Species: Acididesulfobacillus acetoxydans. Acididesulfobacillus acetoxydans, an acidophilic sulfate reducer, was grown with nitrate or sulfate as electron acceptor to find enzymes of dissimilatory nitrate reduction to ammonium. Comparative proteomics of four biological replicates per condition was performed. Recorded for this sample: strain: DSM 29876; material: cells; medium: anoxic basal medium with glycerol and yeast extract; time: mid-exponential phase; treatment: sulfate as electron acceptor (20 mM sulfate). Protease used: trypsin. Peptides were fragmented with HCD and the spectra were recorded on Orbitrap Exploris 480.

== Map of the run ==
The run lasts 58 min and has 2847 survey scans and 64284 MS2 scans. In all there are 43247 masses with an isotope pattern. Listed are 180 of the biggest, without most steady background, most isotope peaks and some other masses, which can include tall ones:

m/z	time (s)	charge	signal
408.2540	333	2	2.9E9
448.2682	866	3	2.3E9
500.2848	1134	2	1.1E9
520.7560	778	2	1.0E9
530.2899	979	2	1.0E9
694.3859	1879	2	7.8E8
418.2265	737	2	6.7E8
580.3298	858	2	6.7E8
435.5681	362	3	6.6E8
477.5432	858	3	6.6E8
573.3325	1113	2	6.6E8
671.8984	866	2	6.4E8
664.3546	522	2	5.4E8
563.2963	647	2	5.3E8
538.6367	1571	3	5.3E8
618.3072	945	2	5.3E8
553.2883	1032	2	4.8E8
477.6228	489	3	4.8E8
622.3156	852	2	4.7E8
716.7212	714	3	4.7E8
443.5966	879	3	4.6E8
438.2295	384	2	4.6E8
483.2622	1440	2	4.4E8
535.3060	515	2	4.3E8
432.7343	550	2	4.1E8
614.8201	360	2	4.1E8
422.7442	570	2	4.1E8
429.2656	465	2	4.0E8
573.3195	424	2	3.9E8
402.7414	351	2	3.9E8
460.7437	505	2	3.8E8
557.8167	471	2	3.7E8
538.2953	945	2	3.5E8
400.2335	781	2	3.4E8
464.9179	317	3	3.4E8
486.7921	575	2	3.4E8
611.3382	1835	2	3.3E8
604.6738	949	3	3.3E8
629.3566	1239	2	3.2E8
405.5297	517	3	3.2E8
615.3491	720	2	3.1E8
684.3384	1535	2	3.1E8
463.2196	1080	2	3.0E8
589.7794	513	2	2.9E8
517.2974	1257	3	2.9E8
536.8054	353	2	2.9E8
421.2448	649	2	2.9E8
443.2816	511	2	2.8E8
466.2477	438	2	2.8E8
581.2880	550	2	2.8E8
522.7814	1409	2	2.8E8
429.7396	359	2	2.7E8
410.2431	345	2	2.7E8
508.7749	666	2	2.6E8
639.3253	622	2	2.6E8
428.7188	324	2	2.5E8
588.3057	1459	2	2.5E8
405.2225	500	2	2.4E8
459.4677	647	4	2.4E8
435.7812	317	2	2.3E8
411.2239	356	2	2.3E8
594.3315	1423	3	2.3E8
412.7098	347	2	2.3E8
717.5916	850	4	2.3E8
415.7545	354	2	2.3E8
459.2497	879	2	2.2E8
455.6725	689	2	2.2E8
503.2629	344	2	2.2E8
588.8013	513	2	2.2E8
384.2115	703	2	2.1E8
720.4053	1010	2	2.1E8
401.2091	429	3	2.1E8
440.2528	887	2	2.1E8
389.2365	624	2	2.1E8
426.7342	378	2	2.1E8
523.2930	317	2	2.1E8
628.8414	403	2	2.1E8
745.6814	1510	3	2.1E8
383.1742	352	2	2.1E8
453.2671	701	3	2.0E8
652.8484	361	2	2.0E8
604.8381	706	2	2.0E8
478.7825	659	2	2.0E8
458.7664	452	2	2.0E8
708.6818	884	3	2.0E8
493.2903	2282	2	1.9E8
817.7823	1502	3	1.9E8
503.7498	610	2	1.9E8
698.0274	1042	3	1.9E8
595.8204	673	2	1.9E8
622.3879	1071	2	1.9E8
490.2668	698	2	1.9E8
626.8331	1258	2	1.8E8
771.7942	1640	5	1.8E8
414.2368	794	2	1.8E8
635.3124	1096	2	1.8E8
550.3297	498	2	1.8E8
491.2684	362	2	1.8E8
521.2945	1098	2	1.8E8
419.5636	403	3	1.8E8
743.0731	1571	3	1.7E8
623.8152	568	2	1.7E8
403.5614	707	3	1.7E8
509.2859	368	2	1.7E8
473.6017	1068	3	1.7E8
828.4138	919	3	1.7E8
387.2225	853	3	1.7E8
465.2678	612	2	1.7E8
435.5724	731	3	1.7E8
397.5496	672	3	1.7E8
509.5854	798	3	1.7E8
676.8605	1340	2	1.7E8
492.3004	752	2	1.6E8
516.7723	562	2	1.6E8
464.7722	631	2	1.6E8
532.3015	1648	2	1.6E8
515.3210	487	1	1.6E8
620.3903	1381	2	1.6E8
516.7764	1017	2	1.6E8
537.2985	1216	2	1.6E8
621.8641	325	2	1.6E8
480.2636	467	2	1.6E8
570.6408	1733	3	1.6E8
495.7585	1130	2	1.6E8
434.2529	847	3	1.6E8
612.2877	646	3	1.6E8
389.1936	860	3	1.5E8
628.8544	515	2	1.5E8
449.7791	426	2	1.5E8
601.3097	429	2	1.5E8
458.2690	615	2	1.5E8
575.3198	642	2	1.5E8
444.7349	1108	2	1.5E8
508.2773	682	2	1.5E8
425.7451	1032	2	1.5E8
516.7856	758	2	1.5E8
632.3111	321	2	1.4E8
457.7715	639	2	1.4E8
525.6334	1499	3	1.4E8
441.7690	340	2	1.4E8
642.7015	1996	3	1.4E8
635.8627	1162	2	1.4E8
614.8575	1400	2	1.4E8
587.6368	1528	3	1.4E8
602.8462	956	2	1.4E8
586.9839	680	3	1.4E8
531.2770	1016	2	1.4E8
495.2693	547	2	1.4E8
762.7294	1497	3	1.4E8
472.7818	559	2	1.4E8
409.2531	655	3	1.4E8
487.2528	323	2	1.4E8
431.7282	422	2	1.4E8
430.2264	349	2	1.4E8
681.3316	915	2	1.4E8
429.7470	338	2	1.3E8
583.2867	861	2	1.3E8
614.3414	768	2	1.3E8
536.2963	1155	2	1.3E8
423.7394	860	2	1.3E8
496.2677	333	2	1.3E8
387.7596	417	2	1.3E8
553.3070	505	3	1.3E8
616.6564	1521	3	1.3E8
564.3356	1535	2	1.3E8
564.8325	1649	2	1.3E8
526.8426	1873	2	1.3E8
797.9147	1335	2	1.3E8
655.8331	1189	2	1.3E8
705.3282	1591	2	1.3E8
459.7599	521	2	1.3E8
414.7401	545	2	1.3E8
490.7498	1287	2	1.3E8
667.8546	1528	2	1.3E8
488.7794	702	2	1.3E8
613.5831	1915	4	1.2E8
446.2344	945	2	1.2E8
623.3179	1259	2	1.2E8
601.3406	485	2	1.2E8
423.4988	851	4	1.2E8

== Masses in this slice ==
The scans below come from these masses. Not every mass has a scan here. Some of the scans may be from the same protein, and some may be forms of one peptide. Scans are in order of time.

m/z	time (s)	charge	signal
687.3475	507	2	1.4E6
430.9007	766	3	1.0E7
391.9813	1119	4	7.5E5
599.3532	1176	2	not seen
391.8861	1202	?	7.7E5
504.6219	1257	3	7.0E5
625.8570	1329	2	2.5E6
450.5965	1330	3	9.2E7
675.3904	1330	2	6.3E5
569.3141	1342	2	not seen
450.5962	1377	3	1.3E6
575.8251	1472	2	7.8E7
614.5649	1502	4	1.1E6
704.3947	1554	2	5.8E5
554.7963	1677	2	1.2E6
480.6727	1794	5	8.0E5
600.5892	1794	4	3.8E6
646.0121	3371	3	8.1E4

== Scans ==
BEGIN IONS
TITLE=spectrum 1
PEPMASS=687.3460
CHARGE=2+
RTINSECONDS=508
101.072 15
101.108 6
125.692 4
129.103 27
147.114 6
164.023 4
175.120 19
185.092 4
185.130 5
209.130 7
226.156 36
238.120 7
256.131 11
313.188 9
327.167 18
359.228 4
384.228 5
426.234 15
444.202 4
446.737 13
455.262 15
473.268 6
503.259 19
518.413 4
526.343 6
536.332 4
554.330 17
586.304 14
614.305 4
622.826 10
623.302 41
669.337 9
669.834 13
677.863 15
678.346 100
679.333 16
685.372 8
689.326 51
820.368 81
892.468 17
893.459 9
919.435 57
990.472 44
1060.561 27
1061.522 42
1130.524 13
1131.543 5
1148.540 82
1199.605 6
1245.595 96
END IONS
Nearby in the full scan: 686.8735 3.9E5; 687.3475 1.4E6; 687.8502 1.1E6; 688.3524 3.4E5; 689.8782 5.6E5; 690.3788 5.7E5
Annotation: y1 = 175.12 | y5 = 503.26 | y7 = 689.33 | y8 = 820.37 | y9 = 919.44 | y10 = 990.47 | y11 = 1061.52 | y12 = 1148.54 | y13 = 1245.60 | y13++ = 623.30 | b2 = 226.16 | b3 = 313.19 | b4 = 384.23 | b5 = 455.26 | b6 = 554.33 | b7 = 685.37 | y12-H2O = 1130.52 | b2-NH3 = 209.13 | a1 = 101.11 | precursor-H2O++ = 678.35 | int(PS) = 185.09 | int(PSA-H2O) = 238.12 | int(PSA) = 256.13 | int(PSAA) = 327.17 | int(PSAAV) = 426.23
Sequence: KPSAAVMGEGAAER
Match confidence: secure
Protein: Uncharacterized protein (DEACI_1332, A0A8S0Y2N3)

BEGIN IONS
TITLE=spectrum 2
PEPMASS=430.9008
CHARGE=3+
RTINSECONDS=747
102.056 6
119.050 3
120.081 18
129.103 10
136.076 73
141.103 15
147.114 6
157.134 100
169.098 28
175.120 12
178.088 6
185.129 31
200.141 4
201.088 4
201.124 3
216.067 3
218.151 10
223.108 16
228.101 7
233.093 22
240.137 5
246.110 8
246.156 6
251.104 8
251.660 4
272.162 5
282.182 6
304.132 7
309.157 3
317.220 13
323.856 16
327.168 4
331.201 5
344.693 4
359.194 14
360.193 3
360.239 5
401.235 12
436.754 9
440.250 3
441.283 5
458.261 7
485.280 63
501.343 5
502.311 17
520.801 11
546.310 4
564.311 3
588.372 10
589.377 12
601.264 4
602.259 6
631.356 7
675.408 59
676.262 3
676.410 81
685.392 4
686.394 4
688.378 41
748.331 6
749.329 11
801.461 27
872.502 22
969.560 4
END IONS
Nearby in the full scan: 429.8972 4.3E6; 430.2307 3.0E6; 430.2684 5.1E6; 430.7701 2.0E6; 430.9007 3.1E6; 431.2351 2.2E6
Annotation: y1 = 175.12 | y3 = 360.24 | y5 = 502.31 | y5++ = 251.66 | y6 = 631.36 | y7 = 688.38 | y7++ = 344.69 | y8 = 801.46 | y8++ = 401.24 | y9 = 872.50 | y9++ = 436.75 | y10 = 969.56 | y10++ = 485.28 | y10+++ = 323.86 | y11++ = 520.80 | y12++ = 564.31 | b2 = 251.10 | b2-H2O = 233.09 | b3-H2O = 304.13 | a2 = 223.11 | int(APA) = 240.14 | int(PAL) = 282.18 | int(SAPA) = 327.17 | imm. E = 102.06 | imm. Y = 136.08
Sequence: YSAPALGEAAGKR
Match confidence: secure
Protein: Protein MutL (DEACI_0130, A0A8S0WKN9)

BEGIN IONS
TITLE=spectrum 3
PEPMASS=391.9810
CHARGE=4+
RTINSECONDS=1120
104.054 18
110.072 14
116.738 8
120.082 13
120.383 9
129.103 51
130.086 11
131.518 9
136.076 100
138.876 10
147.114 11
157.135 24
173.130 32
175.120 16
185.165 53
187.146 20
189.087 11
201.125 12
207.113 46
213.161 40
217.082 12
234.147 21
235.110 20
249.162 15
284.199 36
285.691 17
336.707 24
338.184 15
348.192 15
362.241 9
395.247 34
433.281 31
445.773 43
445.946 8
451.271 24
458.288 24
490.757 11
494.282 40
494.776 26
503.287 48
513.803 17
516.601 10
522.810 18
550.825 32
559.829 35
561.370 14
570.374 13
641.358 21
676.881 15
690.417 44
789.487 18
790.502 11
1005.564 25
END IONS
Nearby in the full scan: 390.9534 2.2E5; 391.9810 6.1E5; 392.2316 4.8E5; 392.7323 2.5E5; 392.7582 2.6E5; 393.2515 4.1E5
Annotation: y1 = 147.11 | y2 = 234.15 | y3 = 362.24 | y4 = 433.28 | y5 = 561.37 | y6 = 690.42 | y7 = 789.49 | y7++ = 395.25 | y8++ = 445.77 | y9 = 1005.56 | y9++ = 503.29 | y10++ = 559.83 | y11++ = 641.36 | y12++ = 676.88 | b2 = 213.16 | b3 = 284.20 | y1-H2O = 129.10 | y1-NH3 = 130.09 | y6-H2O++ = 336.71 | y9-H2O++ = 494.28 | y9-NH3++ = 494.78 | y10-H2O++ = 550.83 | a2 = 185.17 | int(TV-CO) = 173.13 | int(DT-CO) = 189.09 | int(TV) = 201.13 | int(AY-CO) = 207.11 | int(DT) = 217.08 | int(AY) = 235.11 | int(LAY) = 348.19 | imm. Y = 136.08
Sequence: VLAYLDTVEKAKSK
Match confidence: secure
Protein: MarR-type HTH domain (DEACI_0670, A0A8S0WW30)

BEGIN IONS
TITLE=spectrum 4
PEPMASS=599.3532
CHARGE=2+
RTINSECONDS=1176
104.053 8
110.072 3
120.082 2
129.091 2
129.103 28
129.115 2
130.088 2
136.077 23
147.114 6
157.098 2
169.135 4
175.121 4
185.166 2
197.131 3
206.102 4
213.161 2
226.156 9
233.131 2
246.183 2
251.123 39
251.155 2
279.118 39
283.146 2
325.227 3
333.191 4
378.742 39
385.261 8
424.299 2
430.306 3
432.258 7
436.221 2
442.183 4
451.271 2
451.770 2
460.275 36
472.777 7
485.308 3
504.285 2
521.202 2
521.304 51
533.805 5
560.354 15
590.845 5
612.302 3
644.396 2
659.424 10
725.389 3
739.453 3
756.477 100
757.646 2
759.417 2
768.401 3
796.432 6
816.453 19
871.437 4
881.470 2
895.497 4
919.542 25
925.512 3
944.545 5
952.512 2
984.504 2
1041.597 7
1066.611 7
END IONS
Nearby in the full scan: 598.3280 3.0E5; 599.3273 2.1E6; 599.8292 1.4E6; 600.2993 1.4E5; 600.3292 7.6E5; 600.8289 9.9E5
Annotation: y1 = 147.11 | y2 = 246.18 | y4 = 430.31 | y6 = 644.40 | y7 = 759.42 | y8 = 816.45 | y9 = 944.55 | y9++ = 472.78 | y10 = 1041.60 | y10++ = 521.30 | b2 = 157.10 | b8 = 768.40 | b9 = 881.47 | b10 = 952.51 | y1-NH3 = 130.09 | a2 = 129.10 | a3 = 226.16 | int(VPK) = 325.23 | int(PKGDVD) = 612.30
Sequence: GVPKGDVDLAVK
Match confidence: probable
Protein: MarR-type HTH domain (DEACI_0670, A0A8S0WW30)

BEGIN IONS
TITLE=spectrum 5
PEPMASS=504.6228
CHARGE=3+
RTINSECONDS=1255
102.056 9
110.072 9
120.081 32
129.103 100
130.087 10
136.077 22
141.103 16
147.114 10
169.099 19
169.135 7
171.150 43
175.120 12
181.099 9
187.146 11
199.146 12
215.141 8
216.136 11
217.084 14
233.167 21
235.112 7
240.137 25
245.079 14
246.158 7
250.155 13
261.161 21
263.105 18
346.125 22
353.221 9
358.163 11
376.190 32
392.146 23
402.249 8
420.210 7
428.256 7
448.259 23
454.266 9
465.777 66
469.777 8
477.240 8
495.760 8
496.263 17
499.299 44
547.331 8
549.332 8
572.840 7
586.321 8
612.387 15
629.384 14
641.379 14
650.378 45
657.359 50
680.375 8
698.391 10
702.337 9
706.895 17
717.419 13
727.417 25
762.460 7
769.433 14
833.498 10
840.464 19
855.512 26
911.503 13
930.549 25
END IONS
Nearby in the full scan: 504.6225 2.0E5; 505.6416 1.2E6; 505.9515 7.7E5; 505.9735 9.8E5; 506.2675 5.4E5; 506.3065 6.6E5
Annotation: y1 = 175.12 | y2 = 246.16 | y4 = 402.25 | y5 = 499.30 | y5++ = 250.16 | y6 = 612.39 | y7 = 727.42 | y8 = 855.51 | y8++ = 428.26 | y12++ = 657.36 | y13++ = 706.90 | b2 = 199.15 | a2 = 171.15 | int(SEE) = 346.13 | int(KDIP) = 454.27 | imm. E = 102.06
Sequence: VVSEEIKDIPGVAR
Match confidence: secure
Protein: AsnC-type helix-turn-helix domain protein (DEACI_0426, A0A8S0W9R3)

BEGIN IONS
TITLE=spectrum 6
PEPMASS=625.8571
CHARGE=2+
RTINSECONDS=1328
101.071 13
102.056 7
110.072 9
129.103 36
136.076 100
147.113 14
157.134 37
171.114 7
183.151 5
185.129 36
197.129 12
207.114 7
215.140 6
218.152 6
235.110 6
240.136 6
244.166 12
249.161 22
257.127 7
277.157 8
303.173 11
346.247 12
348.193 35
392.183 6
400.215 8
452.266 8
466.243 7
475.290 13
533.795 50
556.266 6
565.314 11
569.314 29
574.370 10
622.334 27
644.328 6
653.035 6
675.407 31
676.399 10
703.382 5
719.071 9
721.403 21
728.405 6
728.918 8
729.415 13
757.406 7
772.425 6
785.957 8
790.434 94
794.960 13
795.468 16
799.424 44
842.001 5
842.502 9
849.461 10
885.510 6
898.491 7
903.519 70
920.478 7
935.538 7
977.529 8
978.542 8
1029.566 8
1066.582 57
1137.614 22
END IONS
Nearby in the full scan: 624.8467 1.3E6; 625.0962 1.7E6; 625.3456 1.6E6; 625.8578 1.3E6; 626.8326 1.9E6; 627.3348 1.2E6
Annotation: y1 = 147.11 | y2 = 218.15 | y3 = 346.25 | y4 = 475.29 | y6 = 675.41 | y7 = 790.43 | y8 = 903.52 | y8++ = 452.27 | y9 = 1066.58 | y9++ = 533.80 | y10 = 1137.61 | y10++ = 569.31 | b2 = 185.13 | b3 = 348.19 | y1-H2O = 129.10 | y7-H2O = 772.43 | y8-H2O = 885.51 | a2 = 157.13 | int(AY-CO) = 207.11 | int(AY) = 235.11 | int(YL-CO) = 249.16 | int(YL) = 277.16 | int(YLD) = 392.18 | imm. E = 102.06 | imm. Y = 136.08
Sequence: LAYLDTVEKAK
Match confidence: secure
Protein: MarR-type HTH domain (DEACI_0670, A0A8S0WW30)

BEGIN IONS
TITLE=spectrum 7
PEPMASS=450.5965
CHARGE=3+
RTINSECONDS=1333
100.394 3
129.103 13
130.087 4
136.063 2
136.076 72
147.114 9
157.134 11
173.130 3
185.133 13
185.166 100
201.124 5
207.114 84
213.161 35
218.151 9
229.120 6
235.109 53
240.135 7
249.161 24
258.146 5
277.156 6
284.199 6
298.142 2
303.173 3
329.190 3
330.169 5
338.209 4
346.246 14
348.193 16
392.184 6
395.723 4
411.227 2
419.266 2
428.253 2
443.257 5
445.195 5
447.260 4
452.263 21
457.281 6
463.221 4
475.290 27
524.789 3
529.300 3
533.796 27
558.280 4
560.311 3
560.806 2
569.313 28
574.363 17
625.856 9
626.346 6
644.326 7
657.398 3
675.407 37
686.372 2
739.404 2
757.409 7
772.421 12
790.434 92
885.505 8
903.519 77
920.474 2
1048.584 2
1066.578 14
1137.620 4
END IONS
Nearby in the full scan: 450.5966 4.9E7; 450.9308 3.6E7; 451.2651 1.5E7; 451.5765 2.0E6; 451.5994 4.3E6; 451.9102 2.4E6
Against scan 6, the neutral mass is about 99.07 Da heavier. The two peak together, so the shorter may have broken off the longer in the ion source. The peaks in common include that scan's y6, y7, y8, y8++, y9, y9++, y10 and y10++. Shifted by that mass: that scan's b2 to 284.20 (b3 here), b3 to 447.26 (b4 here).
Annotation: y1 = 147.11 | y2 = 218.15 | y3 = 346.25 | y4 = 475.29 | y5 = 574.36 | y6 = 675.41 | y6++ = 338.21 | y7 = 790.43 | y7++ = 395.72 | y8 = 903.52 | y8++ = 452.26 | y9 = 1066.58 | y9++ = 533.80 | y10 = 1137.62 | y10++ = 569.31 | y11++ = 625.86 | b2 = 213.16 | b3 = 284.20 | b4 = 447.26 | y1-H2O = 129.10 | y1-NH3 = 130.09 | y2-NH3 = 201.12 | y4-H2O = 457.28 | y6-H2O = 657.40 | y7-H2O = 772.42 | y8-H2O = 885.51 | y8-H2O++ = 443.26 | y9-H2O++ = 524.79 | y10-H2O++ = 560.31 | y10-NH3++ = 560.81 | a2 = 185.17 | a4 = 419.27 | int(AY-CO) = 207.11 | int(LD) = 229.12 | int(AY) = 235.11 | int(EK-H2O) = 240.14 | int(YL-CO) = 249.16 | int(EK) = 258.15 | int(YL) = 277.16 | int(LDT) = 330.17 | int(LAY) = 348.19 | int(YLD) = 392.18 | int(VEKA) = 428.25 | int(DTVE) = 445.20 | int(AYLD) = 463.22 | imm. Y = 136.08
Sequence: VLAYLDTVEKAK
Match confidence: secure
Protein: MarR-type HTH domain (DEACI_0670, A0A8S0WW30)

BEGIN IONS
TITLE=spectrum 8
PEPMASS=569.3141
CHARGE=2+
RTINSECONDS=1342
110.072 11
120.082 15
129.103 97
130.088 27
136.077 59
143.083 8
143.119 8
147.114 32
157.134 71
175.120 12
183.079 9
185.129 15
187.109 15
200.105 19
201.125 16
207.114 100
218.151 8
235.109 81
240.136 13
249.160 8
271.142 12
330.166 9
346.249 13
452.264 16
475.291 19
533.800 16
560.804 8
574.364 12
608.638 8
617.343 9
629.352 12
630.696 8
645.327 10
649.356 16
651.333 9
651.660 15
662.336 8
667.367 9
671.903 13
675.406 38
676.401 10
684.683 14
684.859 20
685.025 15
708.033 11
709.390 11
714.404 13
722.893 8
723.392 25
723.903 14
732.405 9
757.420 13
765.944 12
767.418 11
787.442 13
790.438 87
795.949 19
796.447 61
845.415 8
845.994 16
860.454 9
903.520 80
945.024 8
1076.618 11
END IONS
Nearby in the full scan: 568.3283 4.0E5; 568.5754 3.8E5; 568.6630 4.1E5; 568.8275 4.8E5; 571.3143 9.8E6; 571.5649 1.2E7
Against scan 6, the neutral mass is about 113.09 Da lighter. The peaks in common include scan 6's y2, y3, y4, y6, y7, y8, y8++ and y9++. Shifted by that mass: scan 6's b3 to 235.11 (b2 here).
Annotation: y1 = 147.11 | y2 = 218.15 | y3 = 346.25 | y4 = 475.29 | y5 = 574.36 | y6 = 675.41 | y7 = 790.44 | y8 = 903.52 | y8++ = 452.26 | y9++ = 533.80 | b2 = 235.11 | y1-H2O = 129.10 | y1-NH3 = 130.09 | y2-NH3 = 201.13 | b6-H2O = 645.33 | a2 = 207.11 | precursor-NH3++ = 560.80 | int(LDT) = 330.17 | imm. Y = 136.08
Sequence: AYLDTVEKAK
Match confidence: secure
Protein: MarR-type HTH domain (DEACI_0670, A0A8S0WW30)

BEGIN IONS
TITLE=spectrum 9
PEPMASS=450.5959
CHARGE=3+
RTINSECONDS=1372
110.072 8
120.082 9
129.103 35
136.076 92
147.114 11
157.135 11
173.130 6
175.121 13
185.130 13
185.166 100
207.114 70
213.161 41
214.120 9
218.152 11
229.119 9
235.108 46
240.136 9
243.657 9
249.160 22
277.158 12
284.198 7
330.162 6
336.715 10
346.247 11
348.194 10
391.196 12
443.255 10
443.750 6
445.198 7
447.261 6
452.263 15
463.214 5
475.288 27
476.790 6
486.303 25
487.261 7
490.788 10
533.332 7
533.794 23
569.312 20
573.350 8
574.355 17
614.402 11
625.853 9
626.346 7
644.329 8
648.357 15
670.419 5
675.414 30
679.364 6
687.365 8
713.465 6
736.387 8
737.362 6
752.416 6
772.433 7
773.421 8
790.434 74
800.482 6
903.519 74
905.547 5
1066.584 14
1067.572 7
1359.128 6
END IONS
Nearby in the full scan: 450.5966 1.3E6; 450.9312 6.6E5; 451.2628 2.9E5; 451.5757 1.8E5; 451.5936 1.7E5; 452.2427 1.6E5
The same precursor as scan 7. Shared peaks include that scan's y6, y7, y8, y8++, y9, y9++, y10++ and y11++.
Annotation: y1 = 147.11 | y2 = 218.15 | y3 = 346.25 | y4 = 475.29 | y5 = 574.36 | y6 = 675.41 | y7 = 790.43 | y8 = 903.52 | y8++ = 452.26 | y9 = 1066.58 | y9++ = 533.79 | y10++ = 569.31 | y11++ = 625.85 | b2 = 213.16 | b3 = 284.20 | b4 = 447.26 | y1-H2O = 129.10 | y7-H2O = 772.43 | y8-H2O++ = 443.26 | y8-NH3++ = 443.75 | a2 = 185.17 | int(LA-CO) = 157.14 | int(LA) = 185.13 | int(AY-CO) = 207.11 | int(LD) = 229.12 | int(AY) = 235.11 | int(YL-CO) = 249.16 | int(YL) = 277.16 | int(LAY) = 348.19 | int(DTVE) = 445.20 | imm. Y = 136.08
Sequence: VLAYLDTVEKAK
Match confidence: secure
Protein: MarR-type HTH domain (DEACI_0670, A0A8S0WW30)

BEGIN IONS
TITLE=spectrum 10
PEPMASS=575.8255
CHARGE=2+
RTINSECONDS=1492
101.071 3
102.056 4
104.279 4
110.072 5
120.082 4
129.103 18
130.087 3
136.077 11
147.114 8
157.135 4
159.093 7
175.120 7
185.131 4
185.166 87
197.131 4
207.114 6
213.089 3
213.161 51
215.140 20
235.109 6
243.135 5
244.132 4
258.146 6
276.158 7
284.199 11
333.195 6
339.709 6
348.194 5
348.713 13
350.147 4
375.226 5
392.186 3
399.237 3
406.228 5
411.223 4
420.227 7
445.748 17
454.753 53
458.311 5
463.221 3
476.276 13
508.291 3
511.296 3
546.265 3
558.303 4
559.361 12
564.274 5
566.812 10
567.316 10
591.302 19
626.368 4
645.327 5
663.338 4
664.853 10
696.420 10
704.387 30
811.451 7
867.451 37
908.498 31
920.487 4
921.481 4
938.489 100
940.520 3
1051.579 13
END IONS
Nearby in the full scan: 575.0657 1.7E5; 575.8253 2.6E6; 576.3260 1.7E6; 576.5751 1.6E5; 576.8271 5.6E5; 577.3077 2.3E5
Relative to scan 9, this peptide measures about 199.13 Da lighter. Shared peaks include that scan's b2, b3 and y1. Moved by the same mass: that scan's y4 to 276.16 (y2 here), y5 to 375.23 (y3 here), y6 to 476.28 (y4 here), y7 to 591.30 (y5 here), y8 to 704.39 (y6 here).
Annotation: y1 = 147.11 | y2 = 276.16 | y3 = 375.23 | y4 = 476.28 | y5 = 591.30 | y6 = 704.39 | y7 = 867.45 | y8 = 938.49 | y9 = 1051.58 | b2 = 213.16 | b3 = 284.20 | y1-H2O = 129.10 | y1-NH3 = 130.09 | y2-H2O = 258.15 | a2 = 185.17 | precursor-NH3++ = 567.32 | int(LA-CO) = 157.14 | int(LA) = 185.13 | int(AY-CO) = 207.11 | int(AY) = 235.11 | int(LAY) = 348.19 | int(YLD) = 392.19 | int(AYLD) = 463.22 | imm. E = 102.06 | imm. Y = 136.08
Sequence: VLAYLDTVEK
Match confidence: secure
Protein: MarR-type HTH domain (DEACI_0670, A0A8S0WW30)

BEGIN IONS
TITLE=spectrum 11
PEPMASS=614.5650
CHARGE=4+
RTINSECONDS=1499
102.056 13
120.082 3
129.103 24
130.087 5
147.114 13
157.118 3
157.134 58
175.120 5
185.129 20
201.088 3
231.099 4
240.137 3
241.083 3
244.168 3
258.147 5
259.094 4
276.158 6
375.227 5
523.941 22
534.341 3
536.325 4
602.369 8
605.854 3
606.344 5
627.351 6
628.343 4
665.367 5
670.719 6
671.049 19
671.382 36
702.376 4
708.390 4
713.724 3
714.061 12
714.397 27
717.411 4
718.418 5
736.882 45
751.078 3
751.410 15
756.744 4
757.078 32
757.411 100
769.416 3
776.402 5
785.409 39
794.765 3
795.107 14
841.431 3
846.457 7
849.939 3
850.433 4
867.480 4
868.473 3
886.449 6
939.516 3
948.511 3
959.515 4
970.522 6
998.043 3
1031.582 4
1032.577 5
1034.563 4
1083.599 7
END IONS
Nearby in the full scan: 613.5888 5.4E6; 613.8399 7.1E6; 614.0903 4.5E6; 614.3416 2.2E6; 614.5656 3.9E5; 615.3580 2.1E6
Annotation: y1 = 175.12 | y4 = 536.33 | y5 = 665.37 | y12++ = 736.88 | y13++ = 785.41 | y13+++ = 523.94 | y14++ = 849.94 | b5 = 628.34 | b7 = 886.45 | y13-H2O++ = 776.40 | imm. E = 102.06 | imm. F = 120.08 | y14++ M+1 = 850.43
Sequence: LKEWAEEPPERPQEAETFLR
Match confidence: probable
Protein: Uncharacterized protein (DEACI_1332, A0A8S0Y2N3)

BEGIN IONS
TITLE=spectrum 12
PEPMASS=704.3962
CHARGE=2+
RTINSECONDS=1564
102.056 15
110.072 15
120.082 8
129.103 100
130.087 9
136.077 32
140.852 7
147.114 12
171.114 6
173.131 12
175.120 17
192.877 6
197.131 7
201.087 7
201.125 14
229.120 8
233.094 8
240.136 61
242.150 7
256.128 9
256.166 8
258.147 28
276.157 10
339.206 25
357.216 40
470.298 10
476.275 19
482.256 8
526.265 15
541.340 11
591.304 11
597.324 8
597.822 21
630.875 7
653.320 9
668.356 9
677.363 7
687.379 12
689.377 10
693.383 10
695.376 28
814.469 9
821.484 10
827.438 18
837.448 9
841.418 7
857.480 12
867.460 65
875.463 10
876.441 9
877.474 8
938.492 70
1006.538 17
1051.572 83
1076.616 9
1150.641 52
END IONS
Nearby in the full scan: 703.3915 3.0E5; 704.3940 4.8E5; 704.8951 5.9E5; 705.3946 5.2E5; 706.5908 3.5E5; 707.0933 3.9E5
Against scan 10, this peptide measures about 257.14 Da heavier. Shared peaks include that scan's y1, y2, y4, y5, y7, y8 and y9. Moved by the same mass: scan 10's b2 to 470.30 (b4 here), b3 to 541.34 (b5 here).
Annotation: y1 = 147.11 | y2 = 276.16 | y4 = 476.28 | y5 = 591.30 | y7 = 867.46 | y8 = 938.49 | y9 = 1051.57 | y10 = 1150.64 | b2 = 258.15 | b3 = 357.22 | b4 = 470.30 | b5 = 541.34 | y1-H2O = 129.10 | y1-NH3 = 130.09 | y11-H2O++ = 630.88 | b2-H2O = 240.14 | b3-H2O = 339.21 | b6-NH3 = 687.38 | a1 = 102.06 | int(TV-CO) = 173.13 | int(TV) = 201.13 | int(LD) = 229.12 | imm. Y = 136.08
Sequence: EKVLAYLDTVEK
Match confidence: secure
Protein: MarR-type HTH domain (DEACI_0670, A0A8S0WW30)

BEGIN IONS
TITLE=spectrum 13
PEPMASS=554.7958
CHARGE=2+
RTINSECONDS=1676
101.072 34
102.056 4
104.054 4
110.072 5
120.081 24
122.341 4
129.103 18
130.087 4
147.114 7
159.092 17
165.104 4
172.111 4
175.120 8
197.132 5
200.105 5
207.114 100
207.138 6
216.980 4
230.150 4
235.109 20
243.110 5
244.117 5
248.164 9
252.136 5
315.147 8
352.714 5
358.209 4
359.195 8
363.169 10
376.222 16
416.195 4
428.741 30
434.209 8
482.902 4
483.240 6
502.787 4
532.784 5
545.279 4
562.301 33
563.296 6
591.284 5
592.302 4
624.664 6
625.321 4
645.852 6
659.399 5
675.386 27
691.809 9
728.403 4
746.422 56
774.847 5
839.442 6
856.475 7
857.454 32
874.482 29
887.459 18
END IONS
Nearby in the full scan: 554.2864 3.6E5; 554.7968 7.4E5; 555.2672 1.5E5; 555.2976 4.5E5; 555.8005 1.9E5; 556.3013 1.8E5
Annotation: y1 = 147.11 | y2 = 248.16 | y3 = 376.22 | y4 = 562.30 | y5 = 675.39 | y6 = 746.42 | y7 = 874.48 | b2 = 235.11 | b3 = 363.17 | b4 = 434.21 | y1-H2O = 129.10 | y1-NH3 = 130.09 | y2-H2O = 230.15 | y3-H2O = 358.21 | y3-NH3 = 359.20 | y4-NH3 = 545.28 | y6-H2O = 728.40 | y7-H2O = 856.48 | y7-NH3 = 857.45 | y7-H2O++ = 428.74 | b4-H2O = 416.20 | a2 = 207.11 | int(QA-CO) = 172.11 | int(QA) = 200.11 | int(WQ) = 315.15 | imm. Q = 101.07 | imm. F = 120.08 | imm. W = 159.09
Sequence: SFQALWQTK
Match confidence: secure
Protein: UDP-N-acetylglucosamine--N-acetylmuramyl-(pentapeptide) pyrophosphoryl-undecaprenol N-acetylglucosamine transferase (murG, A0A8S0W573)

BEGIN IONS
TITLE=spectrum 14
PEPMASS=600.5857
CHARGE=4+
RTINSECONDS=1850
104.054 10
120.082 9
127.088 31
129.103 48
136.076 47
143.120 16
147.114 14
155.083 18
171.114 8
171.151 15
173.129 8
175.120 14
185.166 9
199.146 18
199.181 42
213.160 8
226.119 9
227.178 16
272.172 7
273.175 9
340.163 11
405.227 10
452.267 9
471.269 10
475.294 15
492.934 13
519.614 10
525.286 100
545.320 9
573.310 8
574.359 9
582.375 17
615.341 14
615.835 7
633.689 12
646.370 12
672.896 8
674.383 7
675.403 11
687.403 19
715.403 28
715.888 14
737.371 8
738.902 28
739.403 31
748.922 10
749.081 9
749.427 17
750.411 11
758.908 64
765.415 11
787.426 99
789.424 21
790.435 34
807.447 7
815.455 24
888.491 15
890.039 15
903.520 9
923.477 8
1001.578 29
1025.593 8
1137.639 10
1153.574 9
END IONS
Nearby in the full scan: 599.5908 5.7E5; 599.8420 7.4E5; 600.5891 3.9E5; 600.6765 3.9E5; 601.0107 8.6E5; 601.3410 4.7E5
Against scan 7, the neutral mass is about 1049.55 Da heavier. Recurring here: scan 7's y1, y4, y5, y6, y7, y8, y8++ and y10.
Annotation: y1 = 147.11 | y4 = 475.29 | y5 = 574.36 | y6 = 675.40 | y7 = 790.44 | y8 = 903.52 | y8++ = 452.27 | y10 = 1137.64 | y18+++ = 687.40 | y20+++ = 749.08 | b2 = 155.08 | b3 = 226.12 | b4 = 340.16 | b14++ = 748.92 | y1-H2O = 129.10 | y9-NH3++ = 525.29 | a2 = 127.09 | imm. Y = 136.08 | b14++ M+1 = 749.43
Sequence: GPANPEVKEKVLAYLDTVEKAK
Match confidence: probable
Protein: MarR-type HTH domain (DEACI_0670, A0A8S0WW30)

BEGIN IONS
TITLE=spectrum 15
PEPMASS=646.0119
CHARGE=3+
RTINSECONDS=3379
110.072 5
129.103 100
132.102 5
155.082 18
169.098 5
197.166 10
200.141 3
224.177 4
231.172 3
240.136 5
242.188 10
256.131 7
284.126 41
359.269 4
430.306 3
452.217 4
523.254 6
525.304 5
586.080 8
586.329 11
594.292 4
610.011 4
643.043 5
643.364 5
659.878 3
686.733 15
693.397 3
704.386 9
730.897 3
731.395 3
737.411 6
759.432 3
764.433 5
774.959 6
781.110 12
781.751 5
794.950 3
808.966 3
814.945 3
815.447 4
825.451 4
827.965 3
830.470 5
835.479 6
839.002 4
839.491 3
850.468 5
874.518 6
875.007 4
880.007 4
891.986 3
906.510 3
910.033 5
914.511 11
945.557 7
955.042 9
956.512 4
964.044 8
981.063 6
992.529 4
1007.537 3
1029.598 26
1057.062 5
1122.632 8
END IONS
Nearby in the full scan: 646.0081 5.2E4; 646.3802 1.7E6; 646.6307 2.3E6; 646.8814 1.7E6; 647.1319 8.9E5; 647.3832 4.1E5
Annotation: -
Sequence: no reliable match
Several fragments fit a peptide of similar m/z: KIPGEPAAAAQELVRLLHEEAKVL (4+, m/z 646.38): y1 = 132.10 | y2 = 231.17 | b2 = 242.19 | b5 = 525.30 | b7 = 693.40 | b8 = 764.43 | y7 = 825.45 | b10 = 906.51

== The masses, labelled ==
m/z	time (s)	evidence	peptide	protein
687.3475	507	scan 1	KPSAAVMGEGAAER	Uncharacterized protein (A0A8S0Y2N3)
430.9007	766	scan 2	YSAPALGEAAGKR	Protein MutL (A0A8S0WKN9)
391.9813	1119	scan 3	VLAYLDTVEKAKSK	MarR-type HTH domain (A0A8S0WW30)
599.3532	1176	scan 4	GVPKGDVDLAVK	MarR-type HTH domain (A0A8S0WW30)
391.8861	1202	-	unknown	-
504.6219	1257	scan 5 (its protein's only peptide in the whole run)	VVSEEIKDIPGVAR	AsnC-type helix-turn-helix domain protein (A0A8S0W9R3) (rests on one peptide)
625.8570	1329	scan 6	LAYLDTVEKAK	MarR-type HTH domain (A0A8S0WW30)
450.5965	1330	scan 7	VLAYLDTVEKAK	MarR-type HTH domain (A0A8S0WW30)
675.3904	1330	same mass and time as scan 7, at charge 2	VLAYLDTVEKAK	MarR-type HTH domain (A0A8S0WW30)
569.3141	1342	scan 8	AYLDTVEKAK	MarR-type HTH domain (A0A8S0WW30)
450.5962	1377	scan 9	VLAYLDTVEKAK	MarR-type HTH domain (A0A8S0WW30)
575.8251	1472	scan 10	VLAYLDTVEK	MarR-type HTH domain (A0A8S0WW30)
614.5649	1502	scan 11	LKEWAEEPPERPQEAETFLR	Uncharacterized protein (A0A8S0Y2N3)
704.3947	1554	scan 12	EKVLAYLDTVEK	MarR-type HTH domain (A0A8S0WW30)
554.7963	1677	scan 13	SFQALWQTK	murG
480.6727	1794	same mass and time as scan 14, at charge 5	GPANPEVKEKVLAYLDTVEKAK	MarR-type HTH domain (A0A8S0WW30)
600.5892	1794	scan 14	GPANPEVKEKVLAYLDTVEKAK	MarR-type HTH domain (A0A8S0WW30)
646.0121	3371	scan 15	unknown	-

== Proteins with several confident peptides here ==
- Scans 1 and 11: 2 peptides of Uncharacterized protein (DEACI_1332, A0A8S0Y2N3). These scans cover residues 76-95 and 234-247 of its 289 residues.
- Scans 3, 4, 6, 7, 8, 9, 10, 12 and 14: 8 peptides of MarR-type HTH domain (DEACI_0670, A0A8S0WW30). These scans cover residues 4-27 and 34-45 of its 73 residues.